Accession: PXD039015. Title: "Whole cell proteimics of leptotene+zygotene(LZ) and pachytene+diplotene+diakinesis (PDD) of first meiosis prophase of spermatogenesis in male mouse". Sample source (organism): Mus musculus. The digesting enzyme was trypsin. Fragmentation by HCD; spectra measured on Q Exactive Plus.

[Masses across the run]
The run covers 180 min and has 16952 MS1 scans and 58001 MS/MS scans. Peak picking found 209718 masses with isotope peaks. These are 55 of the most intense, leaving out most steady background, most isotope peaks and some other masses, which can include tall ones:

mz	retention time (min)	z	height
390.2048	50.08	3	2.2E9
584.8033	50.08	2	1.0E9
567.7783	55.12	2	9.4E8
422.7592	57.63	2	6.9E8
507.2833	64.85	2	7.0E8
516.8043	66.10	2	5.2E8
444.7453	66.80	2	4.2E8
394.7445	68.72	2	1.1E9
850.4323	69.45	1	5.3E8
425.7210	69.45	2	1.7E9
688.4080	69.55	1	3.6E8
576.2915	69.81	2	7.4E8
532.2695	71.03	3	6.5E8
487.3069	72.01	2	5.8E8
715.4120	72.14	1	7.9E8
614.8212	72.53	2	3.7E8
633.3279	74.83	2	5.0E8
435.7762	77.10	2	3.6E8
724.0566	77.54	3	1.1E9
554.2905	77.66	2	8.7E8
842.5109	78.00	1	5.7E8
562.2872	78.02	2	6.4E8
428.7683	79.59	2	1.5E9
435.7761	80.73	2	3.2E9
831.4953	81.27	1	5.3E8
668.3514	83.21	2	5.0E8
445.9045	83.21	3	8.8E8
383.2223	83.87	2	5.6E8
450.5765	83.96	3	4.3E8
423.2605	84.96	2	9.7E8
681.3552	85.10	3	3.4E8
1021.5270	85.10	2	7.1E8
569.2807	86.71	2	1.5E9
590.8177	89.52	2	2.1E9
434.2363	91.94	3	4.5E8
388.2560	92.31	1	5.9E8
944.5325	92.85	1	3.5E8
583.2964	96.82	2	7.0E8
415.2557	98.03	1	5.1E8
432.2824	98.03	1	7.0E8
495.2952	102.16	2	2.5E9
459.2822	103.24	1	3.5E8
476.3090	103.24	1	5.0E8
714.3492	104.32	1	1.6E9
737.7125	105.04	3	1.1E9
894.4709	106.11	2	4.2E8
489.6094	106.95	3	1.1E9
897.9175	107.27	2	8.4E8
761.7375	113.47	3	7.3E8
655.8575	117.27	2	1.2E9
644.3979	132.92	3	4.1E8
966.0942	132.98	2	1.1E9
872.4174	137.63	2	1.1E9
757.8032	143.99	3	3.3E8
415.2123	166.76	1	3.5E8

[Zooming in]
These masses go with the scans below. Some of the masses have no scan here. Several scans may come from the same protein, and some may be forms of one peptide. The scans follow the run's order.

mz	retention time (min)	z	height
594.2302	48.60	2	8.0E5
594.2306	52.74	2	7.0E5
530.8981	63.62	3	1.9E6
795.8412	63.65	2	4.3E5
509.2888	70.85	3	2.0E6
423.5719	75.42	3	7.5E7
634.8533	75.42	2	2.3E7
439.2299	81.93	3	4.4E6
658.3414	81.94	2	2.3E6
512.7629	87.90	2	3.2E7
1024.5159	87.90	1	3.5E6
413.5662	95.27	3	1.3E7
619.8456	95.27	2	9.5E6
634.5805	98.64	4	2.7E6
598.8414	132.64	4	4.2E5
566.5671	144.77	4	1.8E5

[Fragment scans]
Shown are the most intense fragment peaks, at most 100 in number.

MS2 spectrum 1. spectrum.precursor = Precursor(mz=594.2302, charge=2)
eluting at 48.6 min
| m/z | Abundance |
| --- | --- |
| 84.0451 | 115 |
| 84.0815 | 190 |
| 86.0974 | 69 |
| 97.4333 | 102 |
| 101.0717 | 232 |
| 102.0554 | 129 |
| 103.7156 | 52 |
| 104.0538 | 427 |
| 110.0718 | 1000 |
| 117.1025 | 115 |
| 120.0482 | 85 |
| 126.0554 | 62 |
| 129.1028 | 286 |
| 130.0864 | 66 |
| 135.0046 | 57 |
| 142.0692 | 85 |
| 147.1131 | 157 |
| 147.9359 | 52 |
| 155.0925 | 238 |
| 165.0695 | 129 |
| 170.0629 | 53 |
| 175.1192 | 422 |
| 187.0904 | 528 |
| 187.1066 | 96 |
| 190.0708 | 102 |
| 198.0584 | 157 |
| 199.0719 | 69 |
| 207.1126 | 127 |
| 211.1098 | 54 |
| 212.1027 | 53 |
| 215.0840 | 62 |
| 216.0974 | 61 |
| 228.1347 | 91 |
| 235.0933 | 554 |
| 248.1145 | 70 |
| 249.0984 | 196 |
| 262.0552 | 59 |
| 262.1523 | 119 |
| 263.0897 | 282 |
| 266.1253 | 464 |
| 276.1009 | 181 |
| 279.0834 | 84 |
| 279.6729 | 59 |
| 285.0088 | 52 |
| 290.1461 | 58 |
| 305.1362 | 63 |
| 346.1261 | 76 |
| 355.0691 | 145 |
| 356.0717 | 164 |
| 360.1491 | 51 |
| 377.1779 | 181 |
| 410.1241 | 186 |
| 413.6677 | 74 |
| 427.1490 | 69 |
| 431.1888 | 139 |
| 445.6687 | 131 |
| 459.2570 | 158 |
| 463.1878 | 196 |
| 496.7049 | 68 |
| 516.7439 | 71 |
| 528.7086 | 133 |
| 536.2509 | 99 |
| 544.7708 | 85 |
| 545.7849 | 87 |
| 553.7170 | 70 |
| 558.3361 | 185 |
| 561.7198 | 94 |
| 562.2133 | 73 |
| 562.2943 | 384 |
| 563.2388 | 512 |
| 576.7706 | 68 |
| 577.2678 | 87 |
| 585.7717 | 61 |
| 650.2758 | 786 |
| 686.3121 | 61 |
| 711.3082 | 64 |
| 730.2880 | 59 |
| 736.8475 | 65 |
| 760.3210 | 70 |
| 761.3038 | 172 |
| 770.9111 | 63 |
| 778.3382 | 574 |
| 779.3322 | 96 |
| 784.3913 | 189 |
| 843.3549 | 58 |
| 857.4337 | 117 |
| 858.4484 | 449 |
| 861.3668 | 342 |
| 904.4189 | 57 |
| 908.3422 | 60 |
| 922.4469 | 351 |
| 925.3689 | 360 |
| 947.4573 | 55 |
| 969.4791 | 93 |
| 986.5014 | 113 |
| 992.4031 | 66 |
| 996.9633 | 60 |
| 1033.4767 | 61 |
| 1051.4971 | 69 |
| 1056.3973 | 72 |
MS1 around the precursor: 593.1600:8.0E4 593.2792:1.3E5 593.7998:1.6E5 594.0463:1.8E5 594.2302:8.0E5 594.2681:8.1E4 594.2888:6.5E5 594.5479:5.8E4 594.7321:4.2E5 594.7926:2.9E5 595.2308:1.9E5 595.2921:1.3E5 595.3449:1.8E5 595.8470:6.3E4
Potential peptides:
#1 MMM[+15.9949]QSGESDR [0.99]
From: ADP/ATP translocase 4 (Slc25a31, Q3V132)
Interpreted peaks: 84.05 imm. E-H2O, 101.07 imm. Q, 102.06 imm. E, 104.05 imm. M, 175.12 y1+, 235.09 a2+, 263.09 b2+, 290.15 y2+, 346.13 b3-CH4SO+, 360.15 y3-NH3+, 377.18 y3+, 410.12 b3+, 431.19 y8-CH4SO++, 463.19 y8++, 528.71 y9++, 563.24 y5+, 650.28 y6+, 760.32 y7-H2O+, 761.30 y7-NH3+, 778.34 y7+, 861.37 y8-CH4SO+, 908.34 y8-NH3+, 925.37 y8+

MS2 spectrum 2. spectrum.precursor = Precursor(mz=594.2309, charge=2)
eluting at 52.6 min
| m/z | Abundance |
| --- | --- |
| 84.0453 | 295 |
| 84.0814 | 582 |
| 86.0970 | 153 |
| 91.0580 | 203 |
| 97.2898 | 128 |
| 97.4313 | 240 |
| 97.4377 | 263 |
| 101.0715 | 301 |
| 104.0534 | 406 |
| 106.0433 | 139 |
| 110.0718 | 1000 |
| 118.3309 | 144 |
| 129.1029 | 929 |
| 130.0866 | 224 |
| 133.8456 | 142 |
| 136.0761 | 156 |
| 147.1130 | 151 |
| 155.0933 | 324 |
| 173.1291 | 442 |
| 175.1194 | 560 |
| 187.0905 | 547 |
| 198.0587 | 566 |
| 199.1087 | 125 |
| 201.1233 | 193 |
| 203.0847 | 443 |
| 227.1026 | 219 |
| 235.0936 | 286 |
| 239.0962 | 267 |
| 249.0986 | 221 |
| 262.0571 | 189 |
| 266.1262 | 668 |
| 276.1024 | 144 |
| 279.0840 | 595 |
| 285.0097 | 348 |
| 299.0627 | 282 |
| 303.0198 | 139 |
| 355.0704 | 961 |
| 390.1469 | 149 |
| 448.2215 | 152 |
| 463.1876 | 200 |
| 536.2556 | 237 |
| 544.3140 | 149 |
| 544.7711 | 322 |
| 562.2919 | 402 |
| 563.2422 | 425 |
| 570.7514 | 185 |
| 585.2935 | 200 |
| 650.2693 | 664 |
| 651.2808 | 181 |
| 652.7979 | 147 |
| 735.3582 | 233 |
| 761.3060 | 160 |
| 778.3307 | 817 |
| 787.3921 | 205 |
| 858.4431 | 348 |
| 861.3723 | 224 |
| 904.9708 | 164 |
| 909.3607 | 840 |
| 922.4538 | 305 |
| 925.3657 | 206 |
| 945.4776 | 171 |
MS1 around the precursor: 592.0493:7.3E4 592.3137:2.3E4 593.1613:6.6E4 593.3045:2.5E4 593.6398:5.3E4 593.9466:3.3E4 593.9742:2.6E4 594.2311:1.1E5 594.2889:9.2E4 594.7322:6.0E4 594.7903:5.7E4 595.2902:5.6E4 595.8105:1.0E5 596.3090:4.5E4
The same precursor as scan 1, but 4 min later. A modification may sit on another residue here, which would move the fragments between the two sites. Shared peaks include that scan's y1+, y5+, y6+ and y7+.
Potential peptides:
#1 MM[+15.9949]MQSGESDR [0.80]
#2 M[+15.9949]MMQSGESDR [0.15]
Positional isomers that this scan does not fully resolve.
From: ADP/ATP translocase 4 (Slc25a31, Q3V132)
Interpreted peaks for the first candidate: 84.05 imm. E-H2O, 101.07 imm. Q, 104.05 imm. M, 175.12 y1+, 279.08 b2+, 563.24 y5+, 650.27 y6+, 761.31 y7-NH3+, 778.33 y7+, 909.36 y8+

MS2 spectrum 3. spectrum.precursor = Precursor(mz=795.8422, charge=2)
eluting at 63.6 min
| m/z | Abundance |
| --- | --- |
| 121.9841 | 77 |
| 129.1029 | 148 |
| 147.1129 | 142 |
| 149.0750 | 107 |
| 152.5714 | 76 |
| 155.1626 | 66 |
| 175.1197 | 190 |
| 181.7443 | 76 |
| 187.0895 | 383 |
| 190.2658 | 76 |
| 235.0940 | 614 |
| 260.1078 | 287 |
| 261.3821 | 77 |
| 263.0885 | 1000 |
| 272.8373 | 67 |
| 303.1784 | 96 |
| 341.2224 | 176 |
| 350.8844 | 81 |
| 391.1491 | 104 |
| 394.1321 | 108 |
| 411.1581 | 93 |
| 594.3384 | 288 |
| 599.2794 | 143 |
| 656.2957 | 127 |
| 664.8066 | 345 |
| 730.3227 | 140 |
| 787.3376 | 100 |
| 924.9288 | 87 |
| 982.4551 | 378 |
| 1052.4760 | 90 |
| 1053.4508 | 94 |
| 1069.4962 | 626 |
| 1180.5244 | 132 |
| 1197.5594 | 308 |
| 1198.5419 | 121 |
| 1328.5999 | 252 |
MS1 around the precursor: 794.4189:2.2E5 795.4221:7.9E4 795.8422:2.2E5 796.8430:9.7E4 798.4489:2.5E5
Compared with scan 1, the neutral mass is about 403.22 Da heavier. The peaks in common include scan 1's b2+. Moved by the same mass, divided by the ion's charge: scan 1's y8+ to 1328.60 (y11+ here), y8++ to 664.81 (y11++ here), y9++ to 730.32 (y12++ here).
Potential peptides:
#1 MMMQSGESDRQYK [0.99]
From: ADP/ATP translocase 4 (Slc25a31, Q3V132)
Interpreted peaks: 129.10 y1-H2O+, 147.11 y1+, 235.09 a2+, 260.11 internal MQ, 263.09 b2+, 391.15 internal MMQ, 394.13 b3+, 594.34 y4+, 599.28 y10++, 656.30 y11-NH3++, 664.81 y11++, 730.32 y12++, 787.34 prec-NH3++, 982.46 y8+, 1052.48 y9-NH3+, 1069.50 y9+, 1180.52 y10-NH3+, 1197.56 y10+, 1328.60 y11+

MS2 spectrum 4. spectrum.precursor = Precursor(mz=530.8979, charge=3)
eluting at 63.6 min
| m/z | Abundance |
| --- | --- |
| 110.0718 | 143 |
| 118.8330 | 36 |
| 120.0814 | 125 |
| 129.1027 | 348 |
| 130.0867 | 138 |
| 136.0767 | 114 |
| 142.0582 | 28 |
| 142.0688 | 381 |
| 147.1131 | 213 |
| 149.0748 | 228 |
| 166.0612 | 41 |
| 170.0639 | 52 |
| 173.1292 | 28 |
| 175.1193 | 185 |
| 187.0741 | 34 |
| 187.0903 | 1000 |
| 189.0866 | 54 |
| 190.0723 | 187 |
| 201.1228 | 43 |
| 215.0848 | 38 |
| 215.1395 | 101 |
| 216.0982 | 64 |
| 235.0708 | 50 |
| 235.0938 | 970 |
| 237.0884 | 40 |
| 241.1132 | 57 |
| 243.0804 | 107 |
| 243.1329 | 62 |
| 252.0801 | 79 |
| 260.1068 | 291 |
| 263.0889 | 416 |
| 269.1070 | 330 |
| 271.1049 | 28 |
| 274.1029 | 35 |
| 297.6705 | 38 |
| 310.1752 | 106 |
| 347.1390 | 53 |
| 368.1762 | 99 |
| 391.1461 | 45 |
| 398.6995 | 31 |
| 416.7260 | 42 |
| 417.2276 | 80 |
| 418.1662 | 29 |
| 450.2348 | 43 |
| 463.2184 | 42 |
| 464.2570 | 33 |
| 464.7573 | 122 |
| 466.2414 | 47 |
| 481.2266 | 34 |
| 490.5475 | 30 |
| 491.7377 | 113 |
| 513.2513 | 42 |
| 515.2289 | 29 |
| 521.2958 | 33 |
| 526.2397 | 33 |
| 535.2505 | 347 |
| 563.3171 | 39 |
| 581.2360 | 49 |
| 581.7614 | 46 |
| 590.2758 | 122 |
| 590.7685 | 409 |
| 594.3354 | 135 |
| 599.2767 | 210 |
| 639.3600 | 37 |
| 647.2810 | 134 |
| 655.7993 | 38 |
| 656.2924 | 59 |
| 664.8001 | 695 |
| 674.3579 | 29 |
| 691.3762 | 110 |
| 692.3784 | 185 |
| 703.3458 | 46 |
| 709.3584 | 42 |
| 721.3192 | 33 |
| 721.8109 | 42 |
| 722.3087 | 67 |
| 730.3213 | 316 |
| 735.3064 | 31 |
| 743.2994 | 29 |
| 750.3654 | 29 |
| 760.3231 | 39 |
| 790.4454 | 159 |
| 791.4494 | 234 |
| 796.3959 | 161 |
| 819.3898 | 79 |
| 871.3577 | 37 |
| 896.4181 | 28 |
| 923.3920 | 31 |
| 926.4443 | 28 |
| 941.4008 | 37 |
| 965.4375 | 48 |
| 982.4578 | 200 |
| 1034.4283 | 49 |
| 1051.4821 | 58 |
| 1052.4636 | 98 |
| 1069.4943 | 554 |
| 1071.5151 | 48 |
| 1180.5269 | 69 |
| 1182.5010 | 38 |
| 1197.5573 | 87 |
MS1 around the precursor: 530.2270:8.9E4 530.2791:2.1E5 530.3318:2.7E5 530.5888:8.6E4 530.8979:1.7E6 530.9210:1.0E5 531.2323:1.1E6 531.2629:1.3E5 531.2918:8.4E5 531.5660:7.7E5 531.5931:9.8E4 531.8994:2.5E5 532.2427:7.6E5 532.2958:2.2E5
Same neutral mass as scan 3, at another charge and at about the same time. Shared peaks include scan 3's y1+, y4+, y8+, y9+, y10+, y10++, y11++ and y12++.
Potential peptides:
#1 MMMQSGESDRQYK [0.99]
From: ADP/ATP translocase 4 (Slc25a31, Q3V132)
Interpreted peaks: 129.10 y1-H2O+, 130.09 y1-NH3+, 136.08 imm. Y, 147.11 y1+, 216.10 internal QS, 235.09 a2+, 260.11 internal MQ, 263.09 b2+, 274.10 internal SGE, 297.67 y4++, 310.18 y2+, 347.14 internal MQS, 391.15 internal MMQ, 398.70 y6++, 463.22 y7++, 491.74 y8++, 526.24 y9-H2O++, 535.25 y9++, 590.28 y10-H2O++, 590.77 y10-NH3++, 594.34 y4+, 599.28 y10++, 655.80 y11-H2O++, 656.29 y11-NH3++, 664.80 y11++, 709.36 y5+, 721.32 y12-H2O++, 721.81 y12-NH3++, 722.31 y12-NH3++ isotope, 730.32 y12++, 796.40 y6+, 965.44 y8-NH3+, 982.46 y8+, 1051.48 y9-H2O+, 1052.46 y9-NH3+, 1069.49 y9+, 1180.53 y10-NH3+, 1197.56 y10+
Likely also present: MHVQLSTSR [z=2] - 175.12 y1+, 269.11 b2+, 368.18 b3+, 450.23 y4+, 563.32 y5+, 691.38 y6+, 790.45 y7+

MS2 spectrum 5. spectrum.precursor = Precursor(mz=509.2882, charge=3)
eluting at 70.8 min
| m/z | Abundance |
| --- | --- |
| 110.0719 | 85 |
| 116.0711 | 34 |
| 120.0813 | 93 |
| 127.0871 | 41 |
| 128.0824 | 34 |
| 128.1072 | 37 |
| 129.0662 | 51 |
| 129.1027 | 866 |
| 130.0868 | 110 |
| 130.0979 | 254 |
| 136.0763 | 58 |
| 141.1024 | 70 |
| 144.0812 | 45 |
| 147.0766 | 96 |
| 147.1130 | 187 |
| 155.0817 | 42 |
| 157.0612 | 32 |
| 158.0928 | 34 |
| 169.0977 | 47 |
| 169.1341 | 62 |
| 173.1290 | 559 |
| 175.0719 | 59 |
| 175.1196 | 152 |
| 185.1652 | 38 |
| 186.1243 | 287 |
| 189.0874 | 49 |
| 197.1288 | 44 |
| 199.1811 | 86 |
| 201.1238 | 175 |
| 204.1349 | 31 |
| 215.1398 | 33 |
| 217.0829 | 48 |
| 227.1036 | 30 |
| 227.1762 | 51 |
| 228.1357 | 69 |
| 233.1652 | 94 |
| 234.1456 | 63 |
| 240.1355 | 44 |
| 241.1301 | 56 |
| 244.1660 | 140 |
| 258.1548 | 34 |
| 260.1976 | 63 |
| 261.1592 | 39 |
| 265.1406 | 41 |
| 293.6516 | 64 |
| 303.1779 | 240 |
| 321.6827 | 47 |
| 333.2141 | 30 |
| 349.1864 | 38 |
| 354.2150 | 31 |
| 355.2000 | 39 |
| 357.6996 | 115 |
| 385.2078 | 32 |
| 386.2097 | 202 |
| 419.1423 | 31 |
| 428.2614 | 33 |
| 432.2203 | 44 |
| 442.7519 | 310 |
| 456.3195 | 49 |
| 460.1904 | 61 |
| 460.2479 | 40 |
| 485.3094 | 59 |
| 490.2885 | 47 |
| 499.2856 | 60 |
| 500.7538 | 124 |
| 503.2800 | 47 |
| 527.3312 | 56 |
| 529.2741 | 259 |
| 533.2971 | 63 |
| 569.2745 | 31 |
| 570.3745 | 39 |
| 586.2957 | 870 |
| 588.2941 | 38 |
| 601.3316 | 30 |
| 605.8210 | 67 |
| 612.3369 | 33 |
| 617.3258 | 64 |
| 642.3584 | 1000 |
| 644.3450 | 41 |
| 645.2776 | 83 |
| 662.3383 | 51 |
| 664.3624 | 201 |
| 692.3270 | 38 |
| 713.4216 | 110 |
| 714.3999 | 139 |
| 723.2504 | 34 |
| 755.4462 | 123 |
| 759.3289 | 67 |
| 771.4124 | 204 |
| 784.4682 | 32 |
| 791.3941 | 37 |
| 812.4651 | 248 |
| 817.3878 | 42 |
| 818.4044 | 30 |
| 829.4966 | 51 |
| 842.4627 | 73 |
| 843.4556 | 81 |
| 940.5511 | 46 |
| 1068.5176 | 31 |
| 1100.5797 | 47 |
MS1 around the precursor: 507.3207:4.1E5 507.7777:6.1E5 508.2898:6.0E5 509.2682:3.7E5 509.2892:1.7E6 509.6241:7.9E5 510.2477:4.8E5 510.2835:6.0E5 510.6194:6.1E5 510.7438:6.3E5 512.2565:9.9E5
Potential peptides:
#1 TRLGVDIGKGPEQR [0.99]
From: ADP/ATP translocase 4 (Slc25a31, Q3V132)
Interpreted peaks: 127.09 internal GP-CO, 155.08 internal GP, 158.09 y1-NH3+, 175.12 y1+, 186.12 b3++, 227.10 internal PE, 241.13 b2-NH3+, 258.15 b2+, 265.14 y4++, 293.65 y5++, 303.18 y2+, 321.68 b6++, 349.19 y6-NH3++, 354.22 b3-NH3+, 357.70 y6++, 385.21 internal LGVD, 386.21 y7++, 428.26 b4+, 432.22 y3+, 442.75 y8++, 490.29 b10-H2O++, 503.28 prec-H2O+++, 527.33 b5+, 529.27 y4+, 569.27 y5-NH3+, 586.30 y5+, 612.34 b12++, 642.36 b6+, 755.45 b7+, 771.41 y7+, 784.47 a8+, 812.47 b8+, 940.55 b9+

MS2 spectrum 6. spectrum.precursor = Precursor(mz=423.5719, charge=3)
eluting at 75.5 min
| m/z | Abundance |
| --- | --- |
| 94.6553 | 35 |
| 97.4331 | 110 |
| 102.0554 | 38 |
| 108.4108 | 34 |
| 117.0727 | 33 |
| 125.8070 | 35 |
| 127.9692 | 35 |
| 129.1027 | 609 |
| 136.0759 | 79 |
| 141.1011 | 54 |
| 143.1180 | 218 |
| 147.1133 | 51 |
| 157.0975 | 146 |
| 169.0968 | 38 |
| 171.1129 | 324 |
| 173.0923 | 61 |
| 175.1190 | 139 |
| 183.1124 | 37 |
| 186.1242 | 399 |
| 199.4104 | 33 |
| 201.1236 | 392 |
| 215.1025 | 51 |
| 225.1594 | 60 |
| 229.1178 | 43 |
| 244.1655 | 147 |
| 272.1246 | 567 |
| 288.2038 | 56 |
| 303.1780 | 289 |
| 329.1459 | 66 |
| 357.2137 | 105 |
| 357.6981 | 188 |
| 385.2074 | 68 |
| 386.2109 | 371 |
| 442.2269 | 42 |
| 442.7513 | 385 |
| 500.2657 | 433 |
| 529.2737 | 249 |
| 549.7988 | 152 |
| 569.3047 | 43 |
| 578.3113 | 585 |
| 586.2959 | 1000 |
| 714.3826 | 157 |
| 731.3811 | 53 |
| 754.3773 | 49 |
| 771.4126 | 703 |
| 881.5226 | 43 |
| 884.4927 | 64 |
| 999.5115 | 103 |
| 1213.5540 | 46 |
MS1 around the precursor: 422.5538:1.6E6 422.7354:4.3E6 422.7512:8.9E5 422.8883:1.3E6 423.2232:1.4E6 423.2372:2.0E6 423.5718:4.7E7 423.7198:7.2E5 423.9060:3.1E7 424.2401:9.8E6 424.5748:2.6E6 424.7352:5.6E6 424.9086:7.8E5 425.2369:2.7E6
Relative to scan 5, the neutral mass is about 257.15 Da lighter. Shared peaks include scan 5's y1+, y2+, y4+, y5+, y6++, y7+, y7++ and y8++. Moved by the same mass: scan 5's b4+ to 171.11 (b2+ here), b6+ to 385.21 (b4+ here).
Potential peptides:
#1 LGVDIGKGPEQR [0.99]
From: ADP/ATP translocase 4 (Slc25a31, Q3V132)
Interpreted peaks: 102.06 imm. E, 129.10 internal GV-CO, 143.12 a2+, 157.10 internal GV, 171.11 b2+, 175.12 y1+, 186.12 internal GK, 201.12 internal DI-CO, 215.10 internal VD, 229.12 internal DI, 272.12 internal GVD, 303.18 y2+, 357.21 a4+, 357.70 y6++, 385.21 b4+, 386.21 y7++, 442.75 y8++, 500.27 y9++, 529.27 y4+, 549.80 y10++, 569.30 y11-H2O++, 578.31 y11++, 586.30 y5+, 714.38 y6+, 754.38 y7-NH3+, 771.41 y7+, 884.49 y8+, 999.51 y9+

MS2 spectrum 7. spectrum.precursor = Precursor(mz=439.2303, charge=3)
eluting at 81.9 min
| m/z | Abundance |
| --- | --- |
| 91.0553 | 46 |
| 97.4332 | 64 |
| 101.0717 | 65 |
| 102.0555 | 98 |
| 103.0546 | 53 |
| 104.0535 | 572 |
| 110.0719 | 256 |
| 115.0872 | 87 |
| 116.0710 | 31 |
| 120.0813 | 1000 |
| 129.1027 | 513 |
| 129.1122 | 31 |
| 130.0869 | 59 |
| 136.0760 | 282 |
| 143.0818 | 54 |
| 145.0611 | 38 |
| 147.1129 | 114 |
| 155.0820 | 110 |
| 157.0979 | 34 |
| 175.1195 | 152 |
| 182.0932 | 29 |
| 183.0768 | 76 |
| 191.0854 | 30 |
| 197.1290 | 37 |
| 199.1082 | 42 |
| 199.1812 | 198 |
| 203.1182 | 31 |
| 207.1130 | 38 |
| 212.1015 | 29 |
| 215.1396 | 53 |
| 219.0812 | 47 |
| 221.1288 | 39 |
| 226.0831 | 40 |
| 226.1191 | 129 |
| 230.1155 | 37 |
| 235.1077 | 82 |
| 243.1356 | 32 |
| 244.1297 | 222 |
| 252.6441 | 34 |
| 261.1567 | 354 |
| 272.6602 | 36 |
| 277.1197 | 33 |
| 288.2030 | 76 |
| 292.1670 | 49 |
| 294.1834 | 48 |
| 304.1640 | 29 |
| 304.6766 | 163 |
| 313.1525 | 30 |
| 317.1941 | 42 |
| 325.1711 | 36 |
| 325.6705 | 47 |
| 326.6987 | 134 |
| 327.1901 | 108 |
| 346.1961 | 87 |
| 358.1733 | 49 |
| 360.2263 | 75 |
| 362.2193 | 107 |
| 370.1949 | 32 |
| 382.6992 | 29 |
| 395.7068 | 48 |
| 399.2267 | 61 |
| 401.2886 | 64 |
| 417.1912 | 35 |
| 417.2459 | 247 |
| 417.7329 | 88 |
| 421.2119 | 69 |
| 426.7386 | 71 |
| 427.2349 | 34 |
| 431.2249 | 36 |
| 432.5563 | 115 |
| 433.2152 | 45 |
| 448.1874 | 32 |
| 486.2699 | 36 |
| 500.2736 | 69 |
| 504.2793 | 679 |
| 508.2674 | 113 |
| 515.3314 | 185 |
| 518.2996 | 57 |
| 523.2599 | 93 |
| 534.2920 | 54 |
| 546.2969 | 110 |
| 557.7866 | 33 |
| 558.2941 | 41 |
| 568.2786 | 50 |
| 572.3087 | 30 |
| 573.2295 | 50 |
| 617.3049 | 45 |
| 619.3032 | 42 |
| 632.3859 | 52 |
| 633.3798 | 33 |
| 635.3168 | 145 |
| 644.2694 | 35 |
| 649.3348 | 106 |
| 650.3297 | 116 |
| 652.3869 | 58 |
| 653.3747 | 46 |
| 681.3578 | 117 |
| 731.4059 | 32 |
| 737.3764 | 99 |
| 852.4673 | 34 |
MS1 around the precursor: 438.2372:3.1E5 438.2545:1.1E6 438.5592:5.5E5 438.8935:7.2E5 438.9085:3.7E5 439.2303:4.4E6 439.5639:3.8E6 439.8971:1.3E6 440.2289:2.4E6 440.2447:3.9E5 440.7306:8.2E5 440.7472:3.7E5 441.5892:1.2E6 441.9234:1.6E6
Potential peptides:
#1 YKELFMSGVNK [0.99]
From: ADP/ATP translocase 4 (Slc25a31, Q3V132)
Interpreted peaks: 102.06 imm. E, 104.05 imm. M, 120.08 imm. F, 129.10 y1-H2O+, 130.09 y1-NH3+, 136.08 imm. Y, 145.06 internal SG, 147.11 y1+, 157.10 internal GV, 191.09 internal MS-CO, 215.14 internal EL-CO, 219.08 internal MS, 243.14 internal EL, 244.13 y2-NH3+, 252.64 y5++, 261.16 y2+, 292.17 b2+, 358.17 internal SGVN, 360.23 y3+, 382.70 y7-H2O++, 417.25 y4+, 421.21 b3+, 486.27 y5-H2O+, 504.28 y5+, 518.30 internal KELF, 534.29 b4+, 617.30 y6-H2O+, 635.32 y6+, 681.36 b5+

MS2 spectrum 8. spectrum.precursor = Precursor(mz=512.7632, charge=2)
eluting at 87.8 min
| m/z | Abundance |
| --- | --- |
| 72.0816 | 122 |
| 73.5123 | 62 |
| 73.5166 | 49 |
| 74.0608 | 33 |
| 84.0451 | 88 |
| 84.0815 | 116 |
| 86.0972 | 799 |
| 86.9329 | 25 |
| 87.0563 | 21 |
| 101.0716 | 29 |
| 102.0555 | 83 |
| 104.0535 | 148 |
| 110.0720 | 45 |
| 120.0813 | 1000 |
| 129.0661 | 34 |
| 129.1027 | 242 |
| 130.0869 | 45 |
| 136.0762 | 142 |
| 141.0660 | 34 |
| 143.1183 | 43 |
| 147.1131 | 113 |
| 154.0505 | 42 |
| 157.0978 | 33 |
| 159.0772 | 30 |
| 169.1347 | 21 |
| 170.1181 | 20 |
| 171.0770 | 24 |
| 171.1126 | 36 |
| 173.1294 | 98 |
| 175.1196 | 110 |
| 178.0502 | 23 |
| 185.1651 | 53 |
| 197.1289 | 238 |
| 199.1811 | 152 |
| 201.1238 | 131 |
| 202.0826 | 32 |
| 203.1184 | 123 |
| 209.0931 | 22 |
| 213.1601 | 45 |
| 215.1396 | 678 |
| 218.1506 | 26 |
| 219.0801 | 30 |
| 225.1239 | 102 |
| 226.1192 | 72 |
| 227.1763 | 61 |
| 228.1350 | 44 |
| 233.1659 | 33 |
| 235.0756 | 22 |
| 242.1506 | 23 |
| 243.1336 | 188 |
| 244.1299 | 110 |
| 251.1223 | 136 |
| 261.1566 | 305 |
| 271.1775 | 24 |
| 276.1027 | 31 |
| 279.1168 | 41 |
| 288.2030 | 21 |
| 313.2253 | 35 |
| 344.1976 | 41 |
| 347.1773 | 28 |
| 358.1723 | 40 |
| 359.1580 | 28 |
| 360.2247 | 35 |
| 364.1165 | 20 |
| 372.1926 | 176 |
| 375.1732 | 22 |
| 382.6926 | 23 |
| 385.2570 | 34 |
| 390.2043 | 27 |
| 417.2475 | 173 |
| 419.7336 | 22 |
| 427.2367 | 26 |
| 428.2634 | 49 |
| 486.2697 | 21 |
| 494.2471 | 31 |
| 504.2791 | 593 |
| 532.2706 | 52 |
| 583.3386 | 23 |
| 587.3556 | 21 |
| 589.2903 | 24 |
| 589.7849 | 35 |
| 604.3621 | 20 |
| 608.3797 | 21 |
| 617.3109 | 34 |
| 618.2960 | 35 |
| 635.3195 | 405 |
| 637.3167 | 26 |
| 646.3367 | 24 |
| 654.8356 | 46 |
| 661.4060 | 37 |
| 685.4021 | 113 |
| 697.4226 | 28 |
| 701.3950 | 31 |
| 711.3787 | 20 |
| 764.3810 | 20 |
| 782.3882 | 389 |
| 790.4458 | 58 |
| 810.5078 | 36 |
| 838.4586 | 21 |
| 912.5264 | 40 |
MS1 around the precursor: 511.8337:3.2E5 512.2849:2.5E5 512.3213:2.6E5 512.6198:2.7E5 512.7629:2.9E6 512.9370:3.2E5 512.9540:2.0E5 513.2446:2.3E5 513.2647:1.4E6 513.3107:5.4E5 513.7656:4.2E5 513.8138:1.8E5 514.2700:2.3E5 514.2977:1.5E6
Against scan 7, the neutral mass is about 291.16 Da lighter. Recurring here: that scan's y1+, y2+, y3+, y4+, y5+ and y6+. Shifted by that mass: scan 7's b4+ to 243.13 (b2+ here), b5+ to 390.20 (b3+ here).
Potential peptides:
#1 ELFMSGVNK [0.99]
From: ADP/ATP translocase 4 (Slc25a31, Q3V132)
Interpreted peaks: 72.08 imm. V, 84.05 imm. E-H2O, 84.08 imm. K-NH3, 86.10 imm. L/I, 87.06 imm. N, 102.06 a1+, 104.05 imm. M, 120.08 imm. F, 129.10 y1-H2O+, 130.09 y1-NH3+, 147.11 y1+, 157.10 internal GV, 215.14 a2+, 219.08 internal MS, 225.12 b2-H2O+, 243.13 b2+, 244.13 y2-NH3+, 251.12 internal FM-CO, 261.16 y2+, 276.10 internal MSG, 279.12 internal FM, 358.17 internal SGVN, 360.22 y3+, 372.19 b3-H2O+, 375.17 internal MSGV, 382.69 y7-H2O++, 390.20 b3+, 417.25 y4+, 486.27 y5-H2O+, 504.28 y5+, 617.31 y6-H2O+, 618.30 y6-NH3+, 635.32 y6+, 764.38 y7-H2O+, 782.39 y7+

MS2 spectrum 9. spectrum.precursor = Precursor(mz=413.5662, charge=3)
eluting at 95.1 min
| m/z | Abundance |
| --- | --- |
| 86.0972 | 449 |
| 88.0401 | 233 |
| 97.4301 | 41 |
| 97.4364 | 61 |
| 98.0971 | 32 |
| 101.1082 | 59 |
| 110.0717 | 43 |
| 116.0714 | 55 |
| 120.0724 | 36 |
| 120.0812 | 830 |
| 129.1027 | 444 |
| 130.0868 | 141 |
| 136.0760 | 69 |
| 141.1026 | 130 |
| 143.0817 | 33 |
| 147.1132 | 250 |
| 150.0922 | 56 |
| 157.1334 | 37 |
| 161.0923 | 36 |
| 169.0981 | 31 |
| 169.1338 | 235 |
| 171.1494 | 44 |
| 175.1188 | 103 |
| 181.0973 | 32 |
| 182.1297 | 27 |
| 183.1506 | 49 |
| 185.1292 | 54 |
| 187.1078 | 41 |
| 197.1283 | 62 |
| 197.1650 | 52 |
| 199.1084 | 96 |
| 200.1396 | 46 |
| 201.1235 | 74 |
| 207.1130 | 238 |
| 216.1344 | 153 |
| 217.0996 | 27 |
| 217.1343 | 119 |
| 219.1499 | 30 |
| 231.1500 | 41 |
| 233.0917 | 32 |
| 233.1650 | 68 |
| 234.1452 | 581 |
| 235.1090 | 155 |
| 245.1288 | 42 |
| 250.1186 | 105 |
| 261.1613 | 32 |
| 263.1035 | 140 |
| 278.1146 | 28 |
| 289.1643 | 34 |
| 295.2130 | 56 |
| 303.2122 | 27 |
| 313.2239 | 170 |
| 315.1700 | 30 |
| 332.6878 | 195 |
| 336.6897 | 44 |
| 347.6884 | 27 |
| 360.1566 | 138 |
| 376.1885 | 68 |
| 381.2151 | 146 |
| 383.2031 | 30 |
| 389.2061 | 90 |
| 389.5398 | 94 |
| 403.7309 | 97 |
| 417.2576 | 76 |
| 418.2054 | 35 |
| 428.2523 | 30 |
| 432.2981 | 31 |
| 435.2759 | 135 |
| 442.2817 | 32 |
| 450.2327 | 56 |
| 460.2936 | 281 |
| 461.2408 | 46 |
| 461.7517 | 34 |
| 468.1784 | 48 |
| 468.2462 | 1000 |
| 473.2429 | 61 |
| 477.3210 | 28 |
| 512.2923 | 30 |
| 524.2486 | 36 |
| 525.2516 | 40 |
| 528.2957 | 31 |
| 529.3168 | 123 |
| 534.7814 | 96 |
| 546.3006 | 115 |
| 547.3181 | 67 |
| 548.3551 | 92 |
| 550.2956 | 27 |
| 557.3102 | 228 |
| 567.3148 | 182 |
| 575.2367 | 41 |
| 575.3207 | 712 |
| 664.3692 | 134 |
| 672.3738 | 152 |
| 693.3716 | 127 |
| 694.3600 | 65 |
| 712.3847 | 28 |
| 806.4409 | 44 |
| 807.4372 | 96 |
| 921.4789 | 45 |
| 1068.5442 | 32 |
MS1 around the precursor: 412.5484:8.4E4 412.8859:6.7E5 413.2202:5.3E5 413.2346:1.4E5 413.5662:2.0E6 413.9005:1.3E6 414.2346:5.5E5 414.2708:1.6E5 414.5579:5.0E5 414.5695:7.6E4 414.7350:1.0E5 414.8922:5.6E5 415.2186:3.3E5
Potential peptides:
#1 KALFDPVSFSK [0.99]
From: ADP/ATP translocase 4 (Slc25a31, Q3V132)
Interpreted peaks: 86.10 imm. L/I, 88.04 imm. D, 101.11 a1+, 120.08 imm. F, 129.10 y1-H2O+, 130.09 y1-NH3+, 147.11 y1+, 157.13 internal AL-CO, 169.13 internal PV-CO, 182.13 b2-H2O+, 185.13 internal AL, 187.11 internal VS, 197.13 internal PV, 200.14 b2+, 207.11 internal SF-CO, 216.13 y2-H2O+, 217.10 internal SF-H2O, 233.17 internal LF-CO, 234.15 y2+, 235.11 internal SF, 261.16 internal LF, 263.10 internal FD, 295.21 b3-H2O+, 313.22 b3+, 332.69 y6++, 336.69 b6++, 360.16 internal FDP, 376.19 internal LFD, 381.22 y3+, 432.30 a4+, 442.28 b4-H2O+, 450.23 y4-H2O+, 460.29 b4+, 468.25 y4+, 473.24 internal LFDP, 557.31 b5-H2O+, 567.31 y5+, 575.32 b5+, 664.37 y6+, 672.37 b6+
Likely also present: APFDLFENRK [z=3] - 169.10 b2+, 303.21 y2+, 417.26 y3+, 546.30 y4+, 693.37 y5+, 921.48 y7+, 1068.54 y8+

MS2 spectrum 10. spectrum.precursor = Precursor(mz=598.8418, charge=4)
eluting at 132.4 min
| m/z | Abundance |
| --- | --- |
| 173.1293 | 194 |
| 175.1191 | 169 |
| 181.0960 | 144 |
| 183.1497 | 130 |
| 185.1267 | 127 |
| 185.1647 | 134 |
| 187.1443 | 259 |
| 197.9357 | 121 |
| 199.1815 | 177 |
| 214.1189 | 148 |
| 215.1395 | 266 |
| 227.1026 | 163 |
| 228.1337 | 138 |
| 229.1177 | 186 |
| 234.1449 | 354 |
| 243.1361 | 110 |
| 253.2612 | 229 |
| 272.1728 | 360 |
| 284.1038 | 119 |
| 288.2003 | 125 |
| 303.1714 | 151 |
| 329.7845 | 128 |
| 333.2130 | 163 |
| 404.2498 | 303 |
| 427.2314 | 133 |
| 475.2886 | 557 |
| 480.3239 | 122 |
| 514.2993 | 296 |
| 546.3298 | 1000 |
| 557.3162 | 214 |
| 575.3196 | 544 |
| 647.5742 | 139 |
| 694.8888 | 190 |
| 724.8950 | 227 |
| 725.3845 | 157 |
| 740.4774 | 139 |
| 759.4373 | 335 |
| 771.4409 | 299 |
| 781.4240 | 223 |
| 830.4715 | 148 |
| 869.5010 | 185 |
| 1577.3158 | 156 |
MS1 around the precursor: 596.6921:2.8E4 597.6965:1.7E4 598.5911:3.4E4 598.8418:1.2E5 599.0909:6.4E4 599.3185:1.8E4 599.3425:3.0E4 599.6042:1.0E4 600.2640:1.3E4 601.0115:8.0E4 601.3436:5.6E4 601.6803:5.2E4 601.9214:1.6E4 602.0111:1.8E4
Potential peptides:
#1 KALFDPVSFSKDLLAGGVAAAVSK selected as M+1 [0.90]
From: ADP/ATP translocase 4 (Slc25a31, Q3V132)
Interpreted peaks: 185.13 internal AL, 214.12 internal GGV, 228.13 internal GVA, 229.12 internal DL, 234.14 y2+, 333.21 y3+, 404.25 y4+, 475.29 y5+, 546.33 y6+, 557.32 b5-H2O+, 575.32 b5+, 724.90 b13++, 759.44 y9+, 771.44 b7+, 830.47 y10+

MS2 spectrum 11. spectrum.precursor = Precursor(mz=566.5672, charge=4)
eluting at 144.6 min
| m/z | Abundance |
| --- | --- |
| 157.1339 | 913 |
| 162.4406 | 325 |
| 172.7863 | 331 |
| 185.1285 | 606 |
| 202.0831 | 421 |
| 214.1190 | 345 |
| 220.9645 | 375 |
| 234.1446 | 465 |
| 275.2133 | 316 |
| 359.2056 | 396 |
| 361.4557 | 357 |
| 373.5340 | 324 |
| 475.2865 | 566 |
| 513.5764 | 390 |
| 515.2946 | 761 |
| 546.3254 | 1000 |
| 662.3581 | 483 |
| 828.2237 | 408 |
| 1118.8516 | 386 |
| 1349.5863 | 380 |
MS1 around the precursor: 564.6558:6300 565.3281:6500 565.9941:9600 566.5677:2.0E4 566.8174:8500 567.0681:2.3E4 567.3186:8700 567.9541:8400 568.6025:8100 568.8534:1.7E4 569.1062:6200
Potential peptides:
#1 ALFDPVSFSKDLLAGGVAAAVSK [0.60]
From: ADP/ATP translocase 4 (Slc25a31, Q3V132), if the peptide is right
Interpreted peaks: 157.13 a2+, 185.13 b2+, 214.12 internal GGV, 234.14 y2+, 475.29 y5+, 546.33 y6+

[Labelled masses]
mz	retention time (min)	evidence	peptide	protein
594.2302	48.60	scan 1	MMM[+15.9949]QSGESDR	Slc25a31
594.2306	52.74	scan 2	MM[+15.9949]MQSGESDR (site uncertain)	Slc25a31
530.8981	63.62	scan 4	MMMQSGESDRQYK	Slc25a31
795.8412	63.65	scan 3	MMMQSGESDRQYK	Slc25a31
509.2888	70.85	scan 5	TRLGVDIGKGPEQR	Slc25a31
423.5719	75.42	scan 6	LGVDIGKGPEQR	Slc25a31
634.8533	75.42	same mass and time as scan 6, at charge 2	LGVDIGKGPEQR	Slc25a31
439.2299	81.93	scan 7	YKELFMSGVNK	Slc25a31
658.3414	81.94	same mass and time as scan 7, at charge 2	YKELFMSGVNK	Slc25a31
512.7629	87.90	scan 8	ELFMSGVNK	Slc25a31
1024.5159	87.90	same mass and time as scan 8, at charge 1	ELFMSGVNK	Slc25a31
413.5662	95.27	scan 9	KALFDPVSFSK	Slc25a31
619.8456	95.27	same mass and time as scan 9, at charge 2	KALFDPVSFSK	Slc25a31
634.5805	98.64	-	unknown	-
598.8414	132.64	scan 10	KALFDPVSFSKDLLAGGVAAAVSK selected as M+1	Slc25a31
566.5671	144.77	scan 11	ALFDPVSFSKDLLAGGVAAAVSK (uncertain)	Slc25a31, if the peptide is right

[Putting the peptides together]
- Scans 1, 2, 3, 4, 5, 6, 7, 8, 9 and 10: 8 peptides of ADP/ATP translocase 4 (Slc25a31, Q3V132). These scans cover residues 13-36, 108-118, 152-165 and 251-263 of its 320 residues. Scan 11 may belong here too.